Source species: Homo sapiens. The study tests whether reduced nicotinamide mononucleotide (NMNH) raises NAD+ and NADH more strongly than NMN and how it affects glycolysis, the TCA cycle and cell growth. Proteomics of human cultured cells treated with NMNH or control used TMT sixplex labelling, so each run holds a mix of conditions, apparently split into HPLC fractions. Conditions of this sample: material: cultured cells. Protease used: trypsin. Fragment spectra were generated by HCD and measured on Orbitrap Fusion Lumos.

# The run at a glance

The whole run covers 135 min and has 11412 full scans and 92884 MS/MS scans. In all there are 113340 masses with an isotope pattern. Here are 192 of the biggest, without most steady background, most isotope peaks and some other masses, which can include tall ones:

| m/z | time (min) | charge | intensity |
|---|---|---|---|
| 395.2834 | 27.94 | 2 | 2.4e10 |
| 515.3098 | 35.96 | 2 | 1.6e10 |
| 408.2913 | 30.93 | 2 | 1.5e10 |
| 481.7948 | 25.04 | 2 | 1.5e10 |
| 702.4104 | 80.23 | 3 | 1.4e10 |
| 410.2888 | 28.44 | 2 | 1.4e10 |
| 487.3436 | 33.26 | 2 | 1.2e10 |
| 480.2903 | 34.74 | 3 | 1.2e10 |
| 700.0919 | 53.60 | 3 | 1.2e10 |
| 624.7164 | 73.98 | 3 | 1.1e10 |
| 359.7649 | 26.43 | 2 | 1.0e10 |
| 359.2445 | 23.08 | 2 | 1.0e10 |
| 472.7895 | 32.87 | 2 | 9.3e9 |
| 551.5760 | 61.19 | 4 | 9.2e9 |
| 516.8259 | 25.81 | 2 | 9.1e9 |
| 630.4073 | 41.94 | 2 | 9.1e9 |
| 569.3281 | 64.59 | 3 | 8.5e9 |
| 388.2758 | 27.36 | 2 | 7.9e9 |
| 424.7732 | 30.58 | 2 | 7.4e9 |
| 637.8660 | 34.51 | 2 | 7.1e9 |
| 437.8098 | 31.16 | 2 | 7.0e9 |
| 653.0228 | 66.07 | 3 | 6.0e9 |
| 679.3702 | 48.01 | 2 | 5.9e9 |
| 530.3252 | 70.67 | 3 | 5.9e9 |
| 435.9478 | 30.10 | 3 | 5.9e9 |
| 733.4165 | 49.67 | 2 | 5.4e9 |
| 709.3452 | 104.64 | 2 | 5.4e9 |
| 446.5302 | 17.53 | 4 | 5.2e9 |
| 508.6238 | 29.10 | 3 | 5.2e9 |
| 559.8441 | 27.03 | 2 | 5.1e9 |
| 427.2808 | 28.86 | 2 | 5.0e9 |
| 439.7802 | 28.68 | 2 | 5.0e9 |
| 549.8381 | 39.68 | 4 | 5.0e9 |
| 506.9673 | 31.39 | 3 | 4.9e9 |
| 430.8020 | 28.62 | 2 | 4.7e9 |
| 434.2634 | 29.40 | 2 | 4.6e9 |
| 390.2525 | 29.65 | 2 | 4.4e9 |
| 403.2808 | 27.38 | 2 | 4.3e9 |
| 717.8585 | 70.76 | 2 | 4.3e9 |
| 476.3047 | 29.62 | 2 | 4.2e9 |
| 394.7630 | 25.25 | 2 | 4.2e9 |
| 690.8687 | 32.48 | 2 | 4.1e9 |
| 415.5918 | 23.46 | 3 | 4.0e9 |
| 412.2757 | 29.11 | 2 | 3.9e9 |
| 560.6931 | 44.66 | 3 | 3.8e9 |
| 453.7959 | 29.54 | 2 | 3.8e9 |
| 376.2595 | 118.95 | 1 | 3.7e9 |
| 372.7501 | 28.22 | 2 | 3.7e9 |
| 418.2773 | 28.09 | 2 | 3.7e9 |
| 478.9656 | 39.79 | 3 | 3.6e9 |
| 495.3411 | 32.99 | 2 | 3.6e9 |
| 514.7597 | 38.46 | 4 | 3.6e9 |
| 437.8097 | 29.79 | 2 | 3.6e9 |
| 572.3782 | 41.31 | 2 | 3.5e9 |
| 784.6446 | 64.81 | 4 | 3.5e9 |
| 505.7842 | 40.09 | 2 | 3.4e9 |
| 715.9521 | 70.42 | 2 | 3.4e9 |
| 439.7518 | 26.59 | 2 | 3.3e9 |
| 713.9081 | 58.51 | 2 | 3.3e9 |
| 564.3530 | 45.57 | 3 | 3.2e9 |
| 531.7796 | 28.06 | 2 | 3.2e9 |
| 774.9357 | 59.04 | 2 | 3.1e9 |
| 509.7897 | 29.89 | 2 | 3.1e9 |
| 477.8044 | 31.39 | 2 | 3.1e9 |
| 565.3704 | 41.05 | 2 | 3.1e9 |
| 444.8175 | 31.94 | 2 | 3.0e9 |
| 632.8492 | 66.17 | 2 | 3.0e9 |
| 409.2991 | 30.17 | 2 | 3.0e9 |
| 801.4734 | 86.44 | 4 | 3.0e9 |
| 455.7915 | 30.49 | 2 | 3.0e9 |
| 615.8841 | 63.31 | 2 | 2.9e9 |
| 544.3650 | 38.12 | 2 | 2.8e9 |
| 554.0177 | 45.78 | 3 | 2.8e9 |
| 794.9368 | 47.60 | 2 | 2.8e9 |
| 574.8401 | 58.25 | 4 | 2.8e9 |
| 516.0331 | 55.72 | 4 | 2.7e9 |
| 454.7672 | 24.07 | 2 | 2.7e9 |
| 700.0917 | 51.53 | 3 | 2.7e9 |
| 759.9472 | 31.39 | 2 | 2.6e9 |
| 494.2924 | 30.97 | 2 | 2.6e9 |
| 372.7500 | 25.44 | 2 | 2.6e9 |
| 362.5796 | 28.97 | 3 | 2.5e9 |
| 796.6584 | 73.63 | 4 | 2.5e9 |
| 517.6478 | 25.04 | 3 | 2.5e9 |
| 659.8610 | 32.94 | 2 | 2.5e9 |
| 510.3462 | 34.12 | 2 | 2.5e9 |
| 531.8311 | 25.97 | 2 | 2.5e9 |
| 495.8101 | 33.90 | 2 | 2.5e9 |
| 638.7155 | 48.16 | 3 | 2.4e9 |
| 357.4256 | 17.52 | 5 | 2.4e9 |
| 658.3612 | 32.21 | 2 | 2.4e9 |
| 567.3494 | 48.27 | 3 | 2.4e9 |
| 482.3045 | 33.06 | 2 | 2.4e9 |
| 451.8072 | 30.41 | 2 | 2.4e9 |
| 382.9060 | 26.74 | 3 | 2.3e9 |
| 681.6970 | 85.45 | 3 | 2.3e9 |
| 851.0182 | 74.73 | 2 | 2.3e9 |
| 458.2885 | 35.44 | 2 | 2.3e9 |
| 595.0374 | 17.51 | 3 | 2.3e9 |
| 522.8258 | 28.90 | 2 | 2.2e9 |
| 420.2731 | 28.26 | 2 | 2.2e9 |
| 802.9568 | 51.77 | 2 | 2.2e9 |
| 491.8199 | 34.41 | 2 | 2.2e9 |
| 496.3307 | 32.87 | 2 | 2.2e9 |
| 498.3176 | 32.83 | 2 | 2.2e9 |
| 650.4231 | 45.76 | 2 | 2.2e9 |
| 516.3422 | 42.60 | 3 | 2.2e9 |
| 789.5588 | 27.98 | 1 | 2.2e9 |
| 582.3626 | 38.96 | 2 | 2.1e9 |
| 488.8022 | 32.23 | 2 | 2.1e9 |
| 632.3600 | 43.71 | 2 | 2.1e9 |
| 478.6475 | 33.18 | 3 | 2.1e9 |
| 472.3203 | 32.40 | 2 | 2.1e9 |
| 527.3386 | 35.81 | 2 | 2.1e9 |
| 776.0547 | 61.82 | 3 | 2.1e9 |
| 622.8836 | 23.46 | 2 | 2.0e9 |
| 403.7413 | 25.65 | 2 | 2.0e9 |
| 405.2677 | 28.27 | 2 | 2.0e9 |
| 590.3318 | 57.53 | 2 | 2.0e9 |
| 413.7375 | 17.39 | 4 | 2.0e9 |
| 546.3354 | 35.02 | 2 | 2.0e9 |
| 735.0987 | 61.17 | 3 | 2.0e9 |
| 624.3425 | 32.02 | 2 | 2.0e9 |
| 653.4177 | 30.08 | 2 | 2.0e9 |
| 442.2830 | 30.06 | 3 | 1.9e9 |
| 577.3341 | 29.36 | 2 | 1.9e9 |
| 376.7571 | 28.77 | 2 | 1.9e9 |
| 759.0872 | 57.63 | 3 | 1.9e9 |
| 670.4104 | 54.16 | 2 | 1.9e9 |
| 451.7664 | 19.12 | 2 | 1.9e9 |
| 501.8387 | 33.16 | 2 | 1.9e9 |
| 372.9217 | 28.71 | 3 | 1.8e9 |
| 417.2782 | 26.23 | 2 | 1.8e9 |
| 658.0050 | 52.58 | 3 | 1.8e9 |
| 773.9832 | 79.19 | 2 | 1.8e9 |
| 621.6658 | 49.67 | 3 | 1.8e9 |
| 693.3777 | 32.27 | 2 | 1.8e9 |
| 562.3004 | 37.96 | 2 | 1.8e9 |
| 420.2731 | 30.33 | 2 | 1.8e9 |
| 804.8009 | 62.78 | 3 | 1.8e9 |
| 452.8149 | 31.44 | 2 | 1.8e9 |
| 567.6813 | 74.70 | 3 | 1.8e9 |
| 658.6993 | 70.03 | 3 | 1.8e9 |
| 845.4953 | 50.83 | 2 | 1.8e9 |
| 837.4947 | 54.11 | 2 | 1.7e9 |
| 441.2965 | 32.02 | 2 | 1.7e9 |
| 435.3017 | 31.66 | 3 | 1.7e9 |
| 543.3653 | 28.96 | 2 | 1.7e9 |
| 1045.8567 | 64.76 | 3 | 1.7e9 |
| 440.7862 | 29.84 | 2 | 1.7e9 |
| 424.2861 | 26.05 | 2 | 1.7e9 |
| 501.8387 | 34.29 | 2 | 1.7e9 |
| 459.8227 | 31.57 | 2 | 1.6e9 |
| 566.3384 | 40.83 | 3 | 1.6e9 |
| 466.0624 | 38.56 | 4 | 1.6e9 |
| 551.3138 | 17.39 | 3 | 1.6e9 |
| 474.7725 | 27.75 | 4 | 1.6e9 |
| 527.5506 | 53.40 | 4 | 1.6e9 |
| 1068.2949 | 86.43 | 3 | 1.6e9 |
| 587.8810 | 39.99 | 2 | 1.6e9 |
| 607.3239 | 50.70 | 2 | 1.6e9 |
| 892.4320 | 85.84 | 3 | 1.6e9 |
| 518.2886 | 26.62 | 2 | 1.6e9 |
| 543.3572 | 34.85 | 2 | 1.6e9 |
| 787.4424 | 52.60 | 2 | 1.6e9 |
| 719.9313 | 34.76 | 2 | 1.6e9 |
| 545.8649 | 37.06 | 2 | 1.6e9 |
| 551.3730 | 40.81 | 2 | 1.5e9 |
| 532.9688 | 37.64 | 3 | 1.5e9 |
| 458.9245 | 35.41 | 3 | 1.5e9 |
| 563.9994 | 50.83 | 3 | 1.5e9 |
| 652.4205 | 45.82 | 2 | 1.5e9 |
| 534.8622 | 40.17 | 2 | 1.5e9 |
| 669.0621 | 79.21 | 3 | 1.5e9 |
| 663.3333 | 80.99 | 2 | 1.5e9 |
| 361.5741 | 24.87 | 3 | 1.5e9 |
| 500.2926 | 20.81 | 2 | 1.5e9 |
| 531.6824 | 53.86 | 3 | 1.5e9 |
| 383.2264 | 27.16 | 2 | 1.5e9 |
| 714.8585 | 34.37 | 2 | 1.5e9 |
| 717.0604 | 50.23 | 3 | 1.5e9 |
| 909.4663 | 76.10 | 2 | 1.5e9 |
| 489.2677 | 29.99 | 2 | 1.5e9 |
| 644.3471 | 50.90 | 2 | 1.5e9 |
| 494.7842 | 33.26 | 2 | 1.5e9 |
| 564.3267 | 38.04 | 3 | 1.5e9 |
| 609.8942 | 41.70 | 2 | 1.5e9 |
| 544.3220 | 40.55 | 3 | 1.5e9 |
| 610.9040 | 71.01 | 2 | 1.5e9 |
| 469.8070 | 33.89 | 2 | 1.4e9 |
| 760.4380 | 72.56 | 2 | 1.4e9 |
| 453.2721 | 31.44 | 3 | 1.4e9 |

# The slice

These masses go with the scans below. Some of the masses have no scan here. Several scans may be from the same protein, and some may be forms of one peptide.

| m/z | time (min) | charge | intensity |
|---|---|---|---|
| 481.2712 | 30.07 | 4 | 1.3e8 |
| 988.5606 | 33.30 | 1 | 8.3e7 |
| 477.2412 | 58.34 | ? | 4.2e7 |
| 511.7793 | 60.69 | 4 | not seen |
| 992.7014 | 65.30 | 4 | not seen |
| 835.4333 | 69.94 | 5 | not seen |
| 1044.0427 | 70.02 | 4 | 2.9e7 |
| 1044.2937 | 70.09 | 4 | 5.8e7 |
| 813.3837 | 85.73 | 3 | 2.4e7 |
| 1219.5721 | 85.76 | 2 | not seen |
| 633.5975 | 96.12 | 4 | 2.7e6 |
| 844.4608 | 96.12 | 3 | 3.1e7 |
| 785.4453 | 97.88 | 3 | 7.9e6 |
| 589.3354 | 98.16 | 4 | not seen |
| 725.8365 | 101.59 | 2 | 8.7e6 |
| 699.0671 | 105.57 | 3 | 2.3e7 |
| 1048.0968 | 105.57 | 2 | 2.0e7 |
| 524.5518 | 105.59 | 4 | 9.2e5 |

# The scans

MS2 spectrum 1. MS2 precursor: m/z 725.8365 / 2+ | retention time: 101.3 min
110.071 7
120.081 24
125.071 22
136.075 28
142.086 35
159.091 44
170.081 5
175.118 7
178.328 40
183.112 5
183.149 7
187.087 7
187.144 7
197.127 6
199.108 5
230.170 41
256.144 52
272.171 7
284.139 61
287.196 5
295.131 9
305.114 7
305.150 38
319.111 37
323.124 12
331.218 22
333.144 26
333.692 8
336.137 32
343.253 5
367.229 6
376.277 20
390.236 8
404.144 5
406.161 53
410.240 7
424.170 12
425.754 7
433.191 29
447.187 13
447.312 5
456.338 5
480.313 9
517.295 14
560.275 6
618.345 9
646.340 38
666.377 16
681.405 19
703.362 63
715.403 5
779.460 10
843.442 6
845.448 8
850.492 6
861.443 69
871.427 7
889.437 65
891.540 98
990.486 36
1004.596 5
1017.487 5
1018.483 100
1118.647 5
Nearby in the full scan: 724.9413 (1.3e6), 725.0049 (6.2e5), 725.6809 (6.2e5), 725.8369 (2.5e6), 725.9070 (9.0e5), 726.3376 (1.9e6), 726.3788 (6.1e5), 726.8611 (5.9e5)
Peak labels:
- y_2, 336.137
- y_3, 433.191
- b_1, 331.218
- b_2, 517.295
- b_3, 646.340
- b_4, 703.362
- b_5, 889.437
- b_6, 1018.483
- b_5-H2O, 871.427
- a_3, 618.345
- a_5, 861.443
- a_6, 990.486
- immonium W, 159.091
- intact tag, 230.170
Best match: [TMT6plex]-TWEGWEPWM
Conf.: secure, 99%
Lower-ranked matches: none

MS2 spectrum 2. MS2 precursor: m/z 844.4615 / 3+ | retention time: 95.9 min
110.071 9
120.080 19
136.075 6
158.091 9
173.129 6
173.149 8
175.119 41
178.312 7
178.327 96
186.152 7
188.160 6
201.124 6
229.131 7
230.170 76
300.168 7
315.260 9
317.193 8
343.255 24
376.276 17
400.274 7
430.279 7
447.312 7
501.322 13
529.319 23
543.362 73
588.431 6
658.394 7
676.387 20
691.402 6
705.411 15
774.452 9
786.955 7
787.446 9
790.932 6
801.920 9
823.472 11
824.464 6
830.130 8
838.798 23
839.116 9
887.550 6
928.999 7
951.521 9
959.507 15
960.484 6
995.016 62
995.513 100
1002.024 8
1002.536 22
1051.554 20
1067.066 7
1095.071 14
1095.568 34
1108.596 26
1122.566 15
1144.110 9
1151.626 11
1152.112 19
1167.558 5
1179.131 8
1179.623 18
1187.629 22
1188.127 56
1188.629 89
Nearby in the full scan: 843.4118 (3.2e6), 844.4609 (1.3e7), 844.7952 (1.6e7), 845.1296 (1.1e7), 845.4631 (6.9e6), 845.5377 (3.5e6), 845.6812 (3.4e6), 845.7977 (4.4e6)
Peak labels:
- y_1, 175.119
- y_3, 317.193
- y_4, 430.279
- y_5, 543.362
- y_6, 658.394
- y_8, 959.507
- y_9, 1122.566
- y_11(2+), 790.932
- y_14(2+), 1002.024
- y_16(2+), 1095.071
- b_1, 343.255
- b_2, 400.274
- b_3, 529.319
- b_4, 676.387
- b_6, 951.521
- b_8(2+), 705.411
- b_9(2+), 786.955
- b_12(2+), 995.016
- b_13(2+), 1051.554
- b_16(2+), 1179.131
- y_1-NH3, 158.091
- y_2-NH3, 229.131
- y_3-NH3, 300.168
- b_11-NH3(2+), 928.999
- a_1, 315.260
- a_3, 501.322
- precursor-NH3(3+), 838.798
- immonium F, 120.080
- immonium Y, 136.075
- intact tag, 230.170
- b_12(2+) 13C, 995.513
- y_16(2+) 13C, 1095.568
- b_16(2+) 13C, 1179.623
Best match: [TMT6plex]-LGEFFQTK[TMT6plex]YDWDLLAAR
Conf.: secure, 99%
Lower-ranked matches: none

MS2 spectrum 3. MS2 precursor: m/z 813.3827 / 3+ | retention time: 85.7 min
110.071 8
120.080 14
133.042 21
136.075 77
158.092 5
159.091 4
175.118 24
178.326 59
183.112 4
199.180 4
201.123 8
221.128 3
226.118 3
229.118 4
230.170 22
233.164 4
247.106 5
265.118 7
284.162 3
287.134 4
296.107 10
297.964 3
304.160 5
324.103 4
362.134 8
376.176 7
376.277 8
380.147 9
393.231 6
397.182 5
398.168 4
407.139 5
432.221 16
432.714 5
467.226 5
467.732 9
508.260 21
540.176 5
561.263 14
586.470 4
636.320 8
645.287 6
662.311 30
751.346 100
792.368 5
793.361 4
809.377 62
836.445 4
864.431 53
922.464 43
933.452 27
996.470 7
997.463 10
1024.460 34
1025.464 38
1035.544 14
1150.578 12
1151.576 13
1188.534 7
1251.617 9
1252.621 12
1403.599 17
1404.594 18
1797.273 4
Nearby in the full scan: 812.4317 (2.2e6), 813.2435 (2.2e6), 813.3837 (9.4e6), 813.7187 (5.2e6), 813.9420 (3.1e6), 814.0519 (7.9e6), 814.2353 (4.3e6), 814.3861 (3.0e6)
Peak labels:
- y_1, 175.118
- y_2, 304.160
- y_3, 432.221
- y_4, 561.263
- y_5, 662.311
- y_6, 809.377
- y_7, 922.464
- y_8, 1035.544
- y_9, 1150.578
- y_10, 1251.617
- b_1, 393.231
- b_2, 508.260
- b_3, 636.320
- b_4, 751.346
- b_5, 864.431
- b_6, 1024.460
- b_9, 1403.599
- y_1-NH3, 158.092
- y_2-NH3, 287.134
- y_5-NH3, 645.287
- a_6, 996.470
- internal DL-CO, 201.123
- internal DL, 229.118
- internal YT-H2O, 247.106
- internal YT, 265.118
- internal C[Carbamidomethyl]Y-CO, 296.107
- internal C[Carbamidomethyl]Y, 324.103
- internal YTD-H2O, 362.134
- internal YTD, 380.147
- internal C[Carbamidomethyl]YTD, 540.176
- immonium F, 120.080
- immonium C(cam), 133.042
- immonium Y, 136.075
- intact tag, 230.170
- b_6 13C, 1025.464
- y_9 13C, 1151.576
- y_10 13C, 1252.621
- b_9 13C, 1404.594
Best match: [TMT6plex]-YDQDLC[Carbamidomethyl]YTDILFTEQER
Conf.: secure, 99%
Lower-ranked matches: none

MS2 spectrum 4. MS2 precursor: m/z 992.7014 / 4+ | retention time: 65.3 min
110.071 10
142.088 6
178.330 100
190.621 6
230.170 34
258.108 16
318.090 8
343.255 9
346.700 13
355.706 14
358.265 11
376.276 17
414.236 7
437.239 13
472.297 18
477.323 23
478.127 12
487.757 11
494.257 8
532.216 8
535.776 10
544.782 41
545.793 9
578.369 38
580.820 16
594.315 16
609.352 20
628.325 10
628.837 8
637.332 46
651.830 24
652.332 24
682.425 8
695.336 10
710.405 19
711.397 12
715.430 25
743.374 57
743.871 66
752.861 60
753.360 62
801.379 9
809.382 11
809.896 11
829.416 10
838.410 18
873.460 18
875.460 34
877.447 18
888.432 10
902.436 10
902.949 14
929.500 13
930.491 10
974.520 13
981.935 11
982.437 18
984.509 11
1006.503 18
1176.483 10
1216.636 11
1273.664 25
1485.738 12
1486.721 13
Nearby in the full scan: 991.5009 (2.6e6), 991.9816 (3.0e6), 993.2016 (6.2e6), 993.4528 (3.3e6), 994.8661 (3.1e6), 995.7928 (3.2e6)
Peak labels:
- y_1, 376.276
- y_2, 477.323
- y_3, 578.369
- y_4, 715.430
- y_5, 875.460
- y_6, 1006.503
- y_8, 1216.636
- y_9, 1273.664
- y_9(2+), 637.332
- y_11, 1485.738
- y_11(2+), 743.374
- y_15(2+), 981.935
- b_1, 343.255
- b_2, 472.297
- b_3, 609.352
- b_4, 710.405
- b_4(2+), 355.706
- b_5, 873.460
- b_5(2+), 437.239
- b_6, 974.520
- b_6(2+), 487.757
- b_8(2+), 544.782
- b_9(2+), 594.315
- b_10(2+), 651.830
- b_12(2+), 752.861
- b_15(2+), 902.436
- y_1-H2O, 358.265
- y_9-H2O(2+), 628.325
- b_4-H2O(2+), 346.700
- b_8-H2O(2+), 535.776
- internal GEA, 258.108
- internal SDC[Carbamidomethyl]D, 478.127
- immonium H, 110.071
- intact tag, 230.170
- b_10(2+) 13C, 652.332
- y_11(2+) 13C, 743.871
- b_12(2+) 13C, 753.360
- y_15(2+) 13C, 982.437
Best match: [TMT6plex]-IEHTYTGGVDSDLGEAMSDC[Carbamidomethyl]DPDGPLMC[Carbamidomethyl]HTTK[TMT6plex]
Conf.: secure, 99%
Lower-ranked matches: none

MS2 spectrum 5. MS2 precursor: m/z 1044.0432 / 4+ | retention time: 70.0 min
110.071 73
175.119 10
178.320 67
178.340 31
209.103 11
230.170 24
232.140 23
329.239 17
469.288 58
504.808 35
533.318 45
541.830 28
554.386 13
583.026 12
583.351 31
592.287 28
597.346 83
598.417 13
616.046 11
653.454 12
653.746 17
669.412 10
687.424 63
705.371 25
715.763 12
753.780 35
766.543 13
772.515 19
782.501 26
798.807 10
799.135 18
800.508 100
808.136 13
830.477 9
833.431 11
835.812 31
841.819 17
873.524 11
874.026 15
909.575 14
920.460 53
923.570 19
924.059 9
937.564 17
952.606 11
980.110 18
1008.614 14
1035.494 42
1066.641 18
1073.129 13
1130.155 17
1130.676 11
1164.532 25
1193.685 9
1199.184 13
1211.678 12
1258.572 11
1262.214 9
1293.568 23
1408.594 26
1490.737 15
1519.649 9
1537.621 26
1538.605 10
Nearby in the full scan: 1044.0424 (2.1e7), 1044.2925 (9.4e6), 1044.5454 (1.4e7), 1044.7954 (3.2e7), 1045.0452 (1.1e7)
Peak labels:
- y_1, 175.119
- y_2, 232.140
- y_5, 592.287
- y_6, 705.371
- y_7, 833.431
- y_8, 920.460
- y_9, 1035.494
- y_10, 1164.532
- y_11, 1293.568
- y_12, 1408.594
- y_13, 1537.621
- y_24(2+), 1490.737
- b_1, 329.239
- b_5, 687.424
- b_6, 800.508
- b_7, 937.564
- b_7(2+), 469.288
- b_8, 1008.614
- b_8(2+), 504.808
- b_9(2+), 533.318
- b_10, 1193.685
- b_10(2+), 597.346
- b_13(2+), 874.026
- b_13(3+), 583.026
- b_14(2+), 923.570
- b_14(3+), 616.046
- b_15(2+), 980.110
- b_15(3+), 653.746
- b_17(2+), 1073.129
- b_17(3+), 715.763
- b_18(2+), 1130.155
- b_18(3+), 753.780
- b_19(2+), 1211.678
- b_19(3+), 808.136
- b_20(2+), 1262.214
- b_20(3+), 841.819
- y_13-H2O, 1519.649
- b_5-H2O, 669.412
- b_6-H2O, 782.501
- a_6, 772.515
- a_7, 909.575
- internal HA, 209.103
- internal PVK[TMT6plex], 554.386
- internal PVK[TMT6plex]V, 653.454
- internal PVK[TMT6plex]VL, 766.543
- immonium H, 110.071
- intact tag, 230.170
Best match: [TMT6plex]-VLSGTIHAGQPVK[TMT6plex]VLGENYTLEDEEDSQIC[Carbamidomethyl]TVGR
Conf.: secure, 99%
Lower-ranked matches: none

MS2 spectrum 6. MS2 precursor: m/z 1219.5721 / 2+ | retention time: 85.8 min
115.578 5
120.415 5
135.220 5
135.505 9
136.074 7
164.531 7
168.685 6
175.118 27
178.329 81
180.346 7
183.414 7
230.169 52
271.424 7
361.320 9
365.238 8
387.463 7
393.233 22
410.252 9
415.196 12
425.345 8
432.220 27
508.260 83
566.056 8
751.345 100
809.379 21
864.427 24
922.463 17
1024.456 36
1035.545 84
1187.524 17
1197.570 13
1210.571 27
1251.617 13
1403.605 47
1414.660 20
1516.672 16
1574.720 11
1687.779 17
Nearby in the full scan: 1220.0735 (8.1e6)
The same neutral mass as scan 3, at another charge and at about the same time. Shared peaks include that scan's b_6, b_9, y_1, y_3, y_6, y_7, y_8 and y_10.
Peak labels:
- y_1, 175.118
- y_3, 432.220
- y_6, 809.379
- y_7, 922.463
- y_8, 1035.545
- y_10, 1251.617
- y_12, 1574.720
- y_13, 1687.779
- b_1, 393.233
- b_2, 508.260
- b_4, 751.345
- b_5, 864.427
- b_6, 1024.456
- b_7, 1187.524
- b_9, 1403.605
- b_10, 1516.672
- y_3-NH3, 415.196
- a_1, 365.238
- precursor-H2O(2+), 1210.571
- immonium Y, 136.074
- intact tag, 230.169
Best match: [TMT6plex]-YDQDLC[Carbamidomethyl]YTDILFTEQER
Conf.: secure, 99%
Lower-ranked matches: none

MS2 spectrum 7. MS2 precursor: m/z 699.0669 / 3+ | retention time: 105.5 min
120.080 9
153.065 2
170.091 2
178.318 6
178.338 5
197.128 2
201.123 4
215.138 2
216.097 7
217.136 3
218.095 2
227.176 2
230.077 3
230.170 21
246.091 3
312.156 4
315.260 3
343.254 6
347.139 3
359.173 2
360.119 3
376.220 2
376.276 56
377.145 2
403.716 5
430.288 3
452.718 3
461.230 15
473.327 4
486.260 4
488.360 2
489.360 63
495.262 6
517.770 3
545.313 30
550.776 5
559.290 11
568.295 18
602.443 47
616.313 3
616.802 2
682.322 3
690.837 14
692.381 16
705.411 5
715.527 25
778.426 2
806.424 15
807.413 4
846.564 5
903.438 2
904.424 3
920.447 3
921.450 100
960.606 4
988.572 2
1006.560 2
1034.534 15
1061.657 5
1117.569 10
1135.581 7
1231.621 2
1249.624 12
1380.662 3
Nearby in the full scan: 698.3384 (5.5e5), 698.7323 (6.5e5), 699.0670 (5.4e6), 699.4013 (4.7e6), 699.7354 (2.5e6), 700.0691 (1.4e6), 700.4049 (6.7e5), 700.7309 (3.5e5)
Peak labels:
- y_1, 376.276
- y_2, 489.360
- y_3, 602.443
- y_4, 715.527
- y_5, 846.564
- y_6, 960.606
- y_7, 1061.657
- b_1, 343.254
- b_2, 430.288
- b_3, 545.313
- b_4, 692.381
- b_5, 806.424
- b_6, 921.450
- b_7, 1034.534
- b_8, 1135.581
- b_9, 1249.624
- b_10, 1380.662
- b_6-H2O, 903.438
- b_6-NH3, 904.424
- b_8-H2O, 1117.569
- b_9-H2O, 1231.621
- a_1, 315.260
- a_5, 778.426
- internal IT-H2O, 197.128
- internal IT, 215.138
- internal TN, 216.097
- internal NM-CO, 218.095
- internal LL, 227.176
- internal ND, 230.077
- internal NM, 246.091
- internal TNM, 347.139
- internal NML, 359.173
- internal DFN, 377.145
- immonium F, 120.080
- intact tag, 230.170
Best match: [TMT6plex]-LSDFNDITNMLLLK[TMT6plex]
Conf.: secure, 99%
Lower-ranked matches: none

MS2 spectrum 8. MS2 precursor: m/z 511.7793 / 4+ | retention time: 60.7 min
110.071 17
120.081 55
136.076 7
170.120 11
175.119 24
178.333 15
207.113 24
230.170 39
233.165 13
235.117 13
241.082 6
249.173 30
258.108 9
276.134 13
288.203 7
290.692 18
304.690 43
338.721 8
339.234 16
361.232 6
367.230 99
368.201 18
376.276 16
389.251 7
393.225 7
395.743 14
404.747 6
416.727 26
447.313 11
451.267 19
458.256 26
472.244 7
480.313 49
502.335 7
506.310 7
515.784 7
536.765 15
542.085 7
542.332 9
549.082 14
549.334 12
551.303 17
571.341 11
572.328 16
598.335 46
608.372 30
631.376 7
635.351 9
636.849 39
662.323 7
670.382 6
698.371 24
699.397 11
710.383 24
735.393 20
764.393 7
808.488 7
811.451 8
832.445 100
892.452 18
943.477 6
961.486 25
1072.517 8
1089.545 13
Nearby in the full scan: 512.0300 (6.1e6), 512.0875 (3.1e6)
Peak labels:
- y_1, 175.119
- y_2, 288.203
- y_3, 451.267
- y_4, 598.335
- y_5, 735.393
- y_5(2+), 368.201
- y_6, 832.445
- y_6(2+), 416.727
- y_7, 961.486
- y_8, 1089.545
- y_10(2+), 662.323
- b_1, 367.230
- b_2, 480.313
- b_3, 608.372
- b_3(2+), 304.690
- b_4(2+), 361.232
- b_5, 808.488
- b_5(2+), 404.747
- y_7-H2O, 943.477
- y_7-H2O(2+), 472.244
- y_8-NH3, 1072.517
- y_8-NH3(2+), 536.765
- b_5-H2O(2+), 395.743
- a_1, 339.234
- internal PH, 235.117
- internal QE, 258.108
- internal FQ, 276.134
- immonium H, 110.071
- immonium F, 120.081
- immonium Y, 136.076
- intact tag, 230.170
Best match: [TMT6plex]-HLQLSFQEPHFYLR
Conf.: secure, 99%
Lower-ranked matches: none
Probable second peptide in the scan: [TMT6plex]-NNLAGAEELFAR/3 at m/z 511.94, with y_3 393.225, b_2 458.256, y_4 506.310, b_3 571.341, y_5 635.351, b_5 699.397, y_6 764.393, y_8 892.452

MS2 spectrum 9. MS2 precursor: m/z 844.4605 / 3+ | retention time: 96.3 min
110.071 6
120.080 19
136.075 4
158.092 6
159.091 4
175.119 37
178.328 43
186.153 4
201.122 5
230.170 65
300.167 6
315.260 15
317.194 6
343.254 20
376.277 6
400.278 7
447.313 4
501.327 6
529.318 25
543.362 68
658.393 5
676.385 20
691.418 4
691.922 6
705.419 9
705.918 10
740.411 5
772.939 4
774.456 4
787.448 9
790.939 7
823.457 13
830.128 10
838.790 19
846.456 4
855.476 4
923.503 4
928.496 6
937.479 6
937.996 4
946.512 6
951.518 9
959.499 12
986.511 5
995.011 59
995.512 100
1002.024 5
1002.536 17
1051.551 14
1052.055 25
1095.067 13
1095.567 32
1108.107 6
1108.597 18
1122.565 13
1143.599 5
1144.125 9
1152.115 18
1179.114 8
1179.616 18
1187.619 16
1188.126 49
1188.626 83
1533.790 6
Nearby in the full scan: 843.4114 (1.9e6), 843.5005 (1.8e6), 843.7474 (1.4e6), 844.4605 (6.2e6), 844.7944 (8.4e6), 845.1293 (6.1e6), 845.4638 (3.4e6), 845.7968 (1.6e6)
Same precursor as scan 2 and at about the same time. Shared peaks include that scan's y_3, y_5, y_6, y_8, y_9, y_11(2+), y_14(2+) and y_16(2+).
Peak labels:
- y_1, 175.119
- y_3, 317.194
- y_5, 543.362
- y_6, 658.393
- y_8, 959.499
- y_9, 1122.565
- y_10(2+), 740.411
- y_11(2+), 790.939
- y_13(2+), 928.496
- y_14(2+), 1002.024
- y_16(2+), 1095.067
- b_1, 343.254
- b_2, 400.278
- b_3, 529.318
- b_4, 676.385
- b_5, 823.457
- b_6, 951.518
- b_8(2+), 705.419
- b_12(2+), 995.011
- b_13(2+), 1051.551
- b_14(2+), 1108.107
- b_15(2+), 1143.599
- b_16(2+), 1179.114
- y_1-NH3, 158.092
- y_3-NH3, 300.167
- y_12-NH3(2+), 846.456
- b_12-NH3(2+), 986.511
- a_1, 315.260
- a_3, 501.327
- precursor-NH3(3+), 838.790
- immonium F, 120.080
- immonium Y, 136.075
- immonium W, 159.091
- intact tag, 230.170
- b_8(2+) 13C, 705.918
- b_12(2+) 13C, 995.512
- b_13(2+) 13C, 1052.055
- y_16(2+) 13C, 1095.567
- b_16(2+) 13C, 1179.616
Best match: [TMT6plex]-LGEFFQTK[TMT6plex]YDWDLLAAR
Conf.: secure, 99%
Lower-ranked matches: none

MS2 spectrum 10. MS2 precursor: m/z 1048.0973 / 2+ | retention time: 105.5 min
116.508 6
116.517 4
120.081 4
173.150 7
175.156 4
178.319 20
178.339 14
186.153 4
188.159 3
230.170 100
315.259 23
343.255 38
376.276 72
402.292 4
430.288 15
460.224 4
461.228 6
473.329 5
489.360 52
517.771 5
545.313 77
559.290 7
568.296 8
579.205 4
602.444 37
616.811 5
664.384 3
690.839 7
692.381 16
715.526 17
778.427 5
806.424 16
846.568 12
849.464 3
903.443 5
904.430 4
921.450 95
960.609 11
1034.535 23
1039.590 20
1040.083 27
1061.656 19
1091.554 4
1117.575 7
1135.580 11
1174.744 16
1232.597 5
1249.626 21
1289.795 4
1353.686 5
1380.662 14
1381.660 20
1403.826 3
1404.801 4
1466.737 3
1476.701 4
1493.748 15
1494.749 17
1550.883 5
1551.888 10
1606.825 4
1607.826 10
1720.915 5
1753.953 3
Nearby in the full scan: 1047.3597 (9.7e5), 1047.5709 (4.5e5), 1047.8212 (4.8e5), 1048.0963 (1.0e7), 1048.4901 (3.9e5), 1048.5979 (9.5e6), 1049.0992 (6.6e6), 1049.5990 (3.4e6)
The same neutral mass as scan 7, in a different charge state and at about the same time. Shared peaks include scan 7's b_10, y_1, y_2, y_3, y_4, y_5, y_6 and y_7.
Peak labels:
- y_1, 376.276
- y_2, 489.360
- y_3, 602.444
- y_4, 715.526
- y_5, 846.568
- y_6, 960.609
- y_7, 1061.656
- y_8, 1174.744
- y_11, 1550.883
- b_1, 343.255
- b_2, 430.288
- b_3, 545.313
- b_4, 692.381
- b_5, 806.424
- b_6, 921.450
- b_7, 1034.535
- b_8, 1135.580
- b_9, 1249.626
- b_10, 1380.662
- b_11, 1493.748
- b_12, 1606.825
- b_6-H2O, 903.443
- b_6-NH3, 904.430
- b_8-H2O, 1117.575
- b_9-NH3, 1232.597
- a_1, 315.259
- a_2, 402.292
- a_4, 664.384
- a_5, 778.427
- precursor-NH3(2+), 1039.590
- internal ITNM, 460.224
- immonium F, 120.081
- intact tag, 230.170
- precursor-NH3(2+) 13C, 1040.083
- b_10 13C, 1381.660
- b_11 13C, 1494.749
- y_11 13C, 1551.888
Best match: [TMT6plex]-LSDFNDITNMLLLK[TMT6plex]
Conf.: secure, 99%
Lower-ranked matches: none

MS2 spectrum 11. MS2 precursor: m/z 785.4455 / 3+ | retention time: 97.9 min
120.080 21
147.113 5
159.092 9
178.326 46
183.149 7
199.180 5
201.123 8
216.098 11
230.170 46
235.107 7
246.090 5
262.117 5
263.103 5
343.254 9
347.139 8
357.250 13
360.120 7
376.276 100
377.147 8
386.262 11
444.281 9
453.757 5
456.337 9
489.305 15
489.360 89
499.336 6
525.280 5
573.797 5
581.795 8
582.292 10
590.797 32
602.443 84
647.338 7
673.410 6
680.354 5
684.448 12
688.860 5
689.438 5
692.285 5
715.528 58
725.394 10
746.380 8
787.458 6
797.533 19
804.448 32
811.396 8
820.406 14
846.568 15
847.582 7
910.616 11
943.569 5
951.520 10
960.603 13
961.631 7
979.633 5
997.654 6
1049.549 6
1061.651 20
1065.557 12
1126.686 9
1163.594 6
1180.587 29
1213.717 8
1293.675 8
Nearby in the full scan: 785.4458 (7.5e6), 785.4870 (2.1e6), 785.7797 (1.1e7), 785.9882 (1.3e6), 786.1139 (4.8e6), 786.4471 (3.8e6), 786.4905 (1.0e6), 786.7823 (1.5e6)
Against scan 10, this peptide measures about 259.13 Da heavier. The peaks in common include that scan's y_1, y_2, y_3, y_4, y_5, y_6 and y_7. Moved by the same mass: that scan's b_3 to 804.448 (b_5 here), b_4 to 951.520 (b_6 here), b_5 to 1065.557 (b_7 here), b_6 to 1180.587 (b_8 here), b_7 to 1293.675 (b_9 here).
Peak labels:
- y_1, 376.276
- y_2, 489.360
- y_3, 602.443
- y_4, 715.528
- y_5, 846.568
- y_6, 960.603
- y_7, 1061.651
- b_2, 489.305
- b_5, 804.448
- b_6, 951.520
- b_7, 1065.557
- b_8, 1180.587
- b_8(2+), 590.797
- b_9, 1293.675
- b_9(2+), 647.338
- b_12(2+), 820.406
- b_8-H2O(2+), 581.795
- b_10-H2O(2+), 688.860
- b_12-H2O(2+), 811.396
- internal LS, 201.123
- internal TN, 216.098
- internal DF-CO, 235.107
- internal NM, 246.090
- internal FN, 262.117
- internal DF, 263.103
- internal TNM, 347.139
- internal DFN, 377.147
- internal K[TMT6plex]LSD, 673.410
- immonium F, 120.080
- intact tag, 230.170
- b_8-H2O(2+) 13C, 582.292
Best match: MK[TMT6plex]LSDFNDITNMLLLK[TMT6plex]
Conf.: secure, 99%
Lower-ranked matches: none

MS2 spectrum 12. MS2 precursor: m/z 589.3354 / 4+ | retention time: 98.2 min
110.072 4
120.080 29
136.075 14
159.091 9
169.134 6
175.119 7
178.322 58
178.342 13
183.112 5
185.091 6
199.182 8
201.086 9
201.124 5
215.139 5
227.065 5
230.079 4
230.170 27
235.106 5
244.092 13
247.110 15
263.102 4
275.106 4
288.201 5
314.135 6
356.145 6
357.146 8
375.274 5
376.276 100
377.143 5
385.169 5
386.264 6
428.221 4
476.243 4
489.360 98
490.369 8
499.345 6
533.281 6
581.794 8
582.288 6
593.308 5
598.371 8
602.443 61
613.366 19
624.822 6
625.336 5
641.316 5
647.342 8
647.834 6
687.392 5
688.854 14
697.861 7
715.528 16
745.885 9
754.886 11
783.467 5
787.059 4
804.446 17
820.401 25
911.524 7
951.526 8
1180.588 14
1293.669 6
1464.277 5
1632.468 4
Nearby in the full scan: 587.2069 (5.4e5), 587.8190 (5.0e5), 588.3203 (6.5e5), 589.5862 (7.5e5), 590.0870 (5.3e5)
Same neutral mass as scan 11, at another charge and at about the same time. Shared peaks include that scan's b_8, b_9, b_9(2+), b_12(2+), y_1, y_2, y_3 and y_4.
Peak labels:
- y_1, 376.276
- y_2, 489.360
- y_3, 602.443
- y_4, 715.528
- b_5, 804.446
- b_6, 951.526
- b_7(2+), 533.281
- b_8, 1180.588
- b_9, 1293.669
- b_9(2+), 647.342
- b_10(2+), 697.861
- b_11(2+), 754.886
- b_12(2+), 820.401
- b_8-H2O(2+), 581.794
- b_8-NH3(2+), 582.288
- b_10-H2O(2+), 688.854
- b_11-H2O(2+), 745.885
- internal LS-H2O, 183.112
- internal LS, 201.124
- internal IT, 215.139
- internal ND, 230.079
- internal DF-CO, 235.106
- internal DF, 263.102
- internal DFN, 377.143
- immonium F, 120.080
- intact tag, 230.170
Best match: MK[TMT6plex]LSDFNDITNMLLLK[TMT6plex]
Conf.: secure, 99%
Lower-ranked matches: none

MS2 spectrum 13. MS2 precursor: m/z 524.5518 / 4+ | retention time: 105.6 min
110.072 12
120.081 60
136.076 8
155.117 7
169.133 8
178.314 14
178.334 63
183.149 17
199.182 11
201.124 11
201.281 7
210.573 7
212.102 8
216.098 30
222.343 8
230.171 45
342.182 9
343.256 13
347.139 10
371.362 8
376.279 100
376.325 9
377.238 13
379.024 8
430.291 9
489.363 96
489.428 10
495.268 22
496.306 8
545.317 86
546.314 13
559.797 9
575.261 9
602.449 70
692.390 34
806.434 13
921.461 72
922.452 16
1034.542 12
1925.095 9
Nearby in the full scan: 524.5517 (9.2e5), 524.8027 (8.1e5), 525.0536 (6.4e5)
Same neutral mass as scan 7, in a different charge state and at about the same time. The peaks in common include scan 7's b_3, b_4, b_5, b_6, b_7, y_1, y_2 and y_3.
Peak labels:
- y_1, 376.279
- y_2, 489.363
- y_3, 602.449
- b_1, 343.256
- b_2, 430.291
- b_3, 545.317
- b_4, 692.390
- b_5, 806.434
- b_6, 921.461
- b_7, 1034.542
- internal TN, 216.098
- internal TNM, 347.139
- immonium F, 120.081
- intact tag, 230.171
Best match: [TMT6plex]-LSDFNDITNMLLLK[TMT6plex]
Conf.: secure, 99%
Lower-ranked matches: none

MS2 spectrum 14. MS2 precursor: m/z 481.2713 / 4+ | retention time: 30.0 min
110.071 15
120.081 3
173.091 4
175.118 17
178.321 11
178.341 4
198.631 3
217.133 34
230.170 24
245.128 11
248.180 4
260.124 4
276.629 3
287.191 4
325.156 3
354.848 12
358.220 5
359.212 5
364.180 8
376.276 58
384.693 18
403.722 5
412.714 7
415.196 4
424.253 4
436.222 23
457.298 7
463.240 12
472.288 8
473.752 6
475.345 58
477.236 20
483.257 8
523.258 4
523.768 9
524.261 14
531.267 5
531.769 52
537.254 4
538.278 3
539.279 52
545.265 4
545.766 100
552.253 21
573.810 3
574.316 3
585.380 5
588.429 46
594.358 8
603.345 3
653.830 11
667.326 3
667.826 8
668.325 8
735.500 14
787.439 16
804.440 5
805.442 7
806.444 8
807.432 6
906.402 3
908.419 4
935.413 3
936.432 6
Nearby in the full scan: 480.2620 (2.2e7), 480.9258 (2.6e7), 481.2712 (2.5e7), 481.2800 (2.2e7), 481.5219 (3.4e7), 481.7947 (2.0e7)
Peak labels:
- y_1, 376.276
- y_2, 475.345
- y_3, 588.429
- y_4, 735.500
- b_1, 287.191
- b_2, 424.253
- b_3, 539.279
- b_4, 668.325
- b_5(2+), 412.714
- b_6(2+), 477.236
- b_7(2+), 545.766
- b_7(3+), 364.180
- b_9(2+), 667.826
- b_6-NH3, 936.432
- b_7-NH3(2+), 537.254
- internal PF-CO, 217.133
- internal PF, 245.128
- internal ERE, 415.196
- internal EREH, 552.253
- immonium H, 110.071
- immonium F, 120.081
- intact tag, 230.170
Best match: [TMT6plex]-GHDEREHPFLVK[TMT6plex]
Conf.: secure, 99%
Lower-ranked matches: none

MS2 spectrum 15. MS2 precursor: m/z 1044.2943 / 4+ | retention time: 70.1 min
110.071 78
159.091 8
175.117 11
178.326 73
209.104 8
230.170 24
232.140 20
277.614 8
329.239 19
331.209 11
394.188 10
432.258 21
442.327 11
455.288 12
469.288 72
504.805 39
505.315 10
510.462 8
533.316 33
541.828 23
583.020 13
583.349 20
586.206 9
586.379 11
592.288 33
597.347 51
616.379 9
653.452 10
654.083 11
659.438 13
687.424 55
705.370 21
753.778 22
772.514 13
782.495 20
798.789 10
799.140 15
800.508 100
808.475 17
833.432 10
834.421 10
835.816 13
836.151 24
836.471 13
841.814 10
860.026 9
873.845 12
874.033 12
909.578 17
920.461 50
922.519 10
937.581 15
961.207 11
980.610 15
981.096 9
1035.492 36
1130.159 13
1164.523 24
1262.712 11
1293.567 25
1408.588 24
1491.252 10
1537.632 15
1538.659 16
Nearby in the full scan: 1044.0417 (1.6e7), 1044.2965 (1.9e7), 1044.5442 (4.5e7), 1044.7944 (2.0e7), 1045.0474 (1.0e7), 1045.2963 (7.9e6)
Peak labels:
- y_1, 175.117
- y_2, 232.140
- y_3, 331.209
- y_4, 432.258
- y_5, 592.288
- y_6, 705.370
- y_7, 833.432
- y_8, 920.461
- y_9, 1035.492
- y_10, 1164.523
- y_11, 1293.567
- y_12, 1408.588
- y_13, 1537.632
- b_1, 329.239
- b_2, 442.327
- b_4, 586.379
- b_5, 687.424
- b_6, 800.508
- b_7, 937.581
- b_7(2+), 469.288
- b_8(2+), 504.805
- b_9(2+), 533.316
- b_10(2+), 597.347
- b_13(2+), 874.033
- b_13(3+), 583.020
- b_18(2+), 1130.159
- b_18(3+), 753.778
- b_20(3+), 841.814
- b_22(3+), 922.519
- b_6-H2O, 782.495
- a_6, 772.514
- internal HA, 209.104
- internal PVK[TMT6plex]V, 653.452
- immonium H, 110.071
- intact tag, 230.170
- b_13(3+) 13C, 583.349
Best match: [TMT6plex]-VLSGTIHAGQPVK[TMT6plex]VLGENYTLEDEEDSQIC[Carbamidomethyl]TVGR selected as M+1
Conf.: secure, 98%
Lower-ranked matches: none

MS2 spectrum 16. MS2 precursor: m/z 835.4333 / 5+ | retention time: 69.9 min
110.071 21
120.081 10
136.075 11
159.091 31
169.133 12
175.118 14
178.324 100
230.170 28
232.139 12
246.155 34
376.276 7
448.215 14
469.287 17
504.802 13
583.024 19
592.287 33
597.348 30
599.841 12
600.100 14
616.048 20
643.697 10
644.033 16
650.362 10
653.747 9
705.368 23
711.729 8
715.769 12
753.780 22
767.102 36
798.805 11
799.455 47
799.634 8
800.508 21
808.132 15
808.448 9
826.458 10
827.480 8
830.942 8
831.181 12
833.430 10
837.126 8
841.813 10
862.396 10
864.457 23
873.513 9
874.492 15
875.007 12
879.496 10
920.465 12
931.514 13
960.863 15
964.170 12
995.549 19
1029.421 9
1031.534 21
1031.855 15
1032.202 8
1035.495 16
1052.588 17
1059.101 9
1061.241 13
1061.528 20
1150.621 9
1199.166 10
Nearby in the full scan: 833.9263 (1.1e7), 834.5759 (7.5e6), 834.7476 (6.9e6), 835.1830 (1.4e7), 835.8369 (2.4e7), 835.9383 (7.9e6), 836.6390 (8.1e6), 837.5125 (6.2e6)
Same neutral mass as scan 5, at another charge and at about the same time. The peaks in common include that scan's b_20(3+), y_1, y_2, y_5, y_6, y_7, y_8 and y_9.
Peak labels:
- y_1, 175.118
- y_2, 232.139
- y_5, 592.287
- y_6, 705.368
- y_7, 833.430
- y_8, 920.465
- y_9, 1035.495
- b_6, 800.508
- b_7(2+), 469.287
- b_8(2+), 504.802
- b_10(2+), 597.348
- b_13(3+), 583.024
- b_14(3+), 616.048
- b_15(3+), 653.747
- b_17(3+), 715.769
- b_18(3+), 753.780
- b_19(3+), 808.132
- b_20(3+), 841.813
- b_21(3+), 879.496
- b_23(3+), 960.863
- immonium H, 110.071
- immonium Y, 136.075
- intact tag, 230.170
Best match: [TMT6plex]-VLSGTIHAGQPVK[TMT6plex]VLGENYTLEDEEDSQIC[Carbamidomethyl]TVGR
Conf.: secure, 99%
Lower-ranked matches: none

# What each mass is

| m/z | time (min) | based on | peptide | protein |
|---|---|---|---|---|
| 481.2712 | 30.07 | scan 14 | [TMT6plex]-GHDEREHPFLVK[TMT6plex] | PRKDC |
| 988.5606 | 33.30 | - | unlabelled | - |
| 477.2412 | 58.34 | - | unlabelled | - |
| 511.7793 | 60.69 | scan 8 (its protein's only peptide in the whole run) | [TMT6plex]-HLQLSFQEPHFYLR | FOXK1 (rests on one peptide) |
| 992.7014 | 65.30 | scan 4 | [TMT6plex]-IEHTYTGGVDSDLGEAMSDC[Carbamidomethyl]DPDGPLMC[Carbamidomethyl]HTTK[TMT6plex] | EFTUD2 |
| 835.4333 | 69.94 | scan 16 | [TMT6plex]-VLSGTIHAGQPVK[TMT6plex]VLGENYTLEDEEDSQIC[Carbamidomethyl]TVGR | EFTUD2 |
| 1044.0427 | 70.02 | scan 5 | [TMT6plex]-VLSGTIHAGQPVK[TMT6plex]VLGENYTLEDEEDSQIC[Carbamidomethyl]TVGR | EFTUD2 |
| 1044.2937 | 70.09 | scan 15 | [TMT6plex]-VLSGTIHAGQPVK[TMT6plex]VLGENYTLEDEEDSQIC[Carbamidomethyl]TVGR selected as M+1 | EFTUD2 |
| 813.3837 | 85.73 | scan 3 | [TMT6plex]-YDQDLC[Carbamidomethyl]YTDILFTEQER | EFTUD2 |
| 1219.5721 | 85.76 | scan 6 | [TMT6plex]-YDQDLC[Carbamidomethyl]YTDILFTEQER | EFTUD2 |
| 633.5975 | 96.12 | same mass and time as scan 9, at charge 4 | [TMT6plex]-LGEFFQTK[TMT6plex]YDWDLLAAR | EFTUD2 |
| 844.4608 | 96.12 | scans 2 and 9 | [TMT6plex]-LGEFFQTK[TMT6plex]YDWDLLAAR | EFTUD2 |
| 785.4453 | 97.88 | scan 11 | MK[TMT6plex]LSDFNDITNMLLLK[TMT6plex] | PRKDC |
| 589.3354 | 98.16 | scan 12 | MK[TMT6plex]LSDFNDITNMLLLK[TMT6plex] | PRKDC |
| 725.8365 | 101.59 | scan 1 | [TMT6plex]-TWEGWEPWM | PRKDC |
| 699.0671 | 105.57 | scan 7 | [TMT6plex]-LSDFNDITNMLLLK[TMT6plex] | PRKDC |
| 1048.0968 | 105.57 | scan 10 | [TMT6plex]-LSDFNDITNMLLLK[TMT6plex] | PRKDC |
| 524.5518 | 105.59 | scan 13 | [TMT6plex]-LSDFNDITNMLLLK[TMT6plex] | PRKDC |

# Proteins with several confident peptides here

- Scans 1, 7, 10, 11, 12, 13 and 14: 4 peptides of DNA-dependent protein kinase catalytic subunit (PRKDC, P78527). These scans cover residues 3654-3669, 3742-3753 and 4120-4128 of its 4128 residues.
- Scans 2, 3, 4, 5, 6, 9, 15 and 16: 4 peptides of 116 kDa U5 small nuclear ribonucleoprotein component (EFTUD2, Q15029). These scans cover residues 161-177, 449-480, 496-529 and 714-730 of its 972 residues.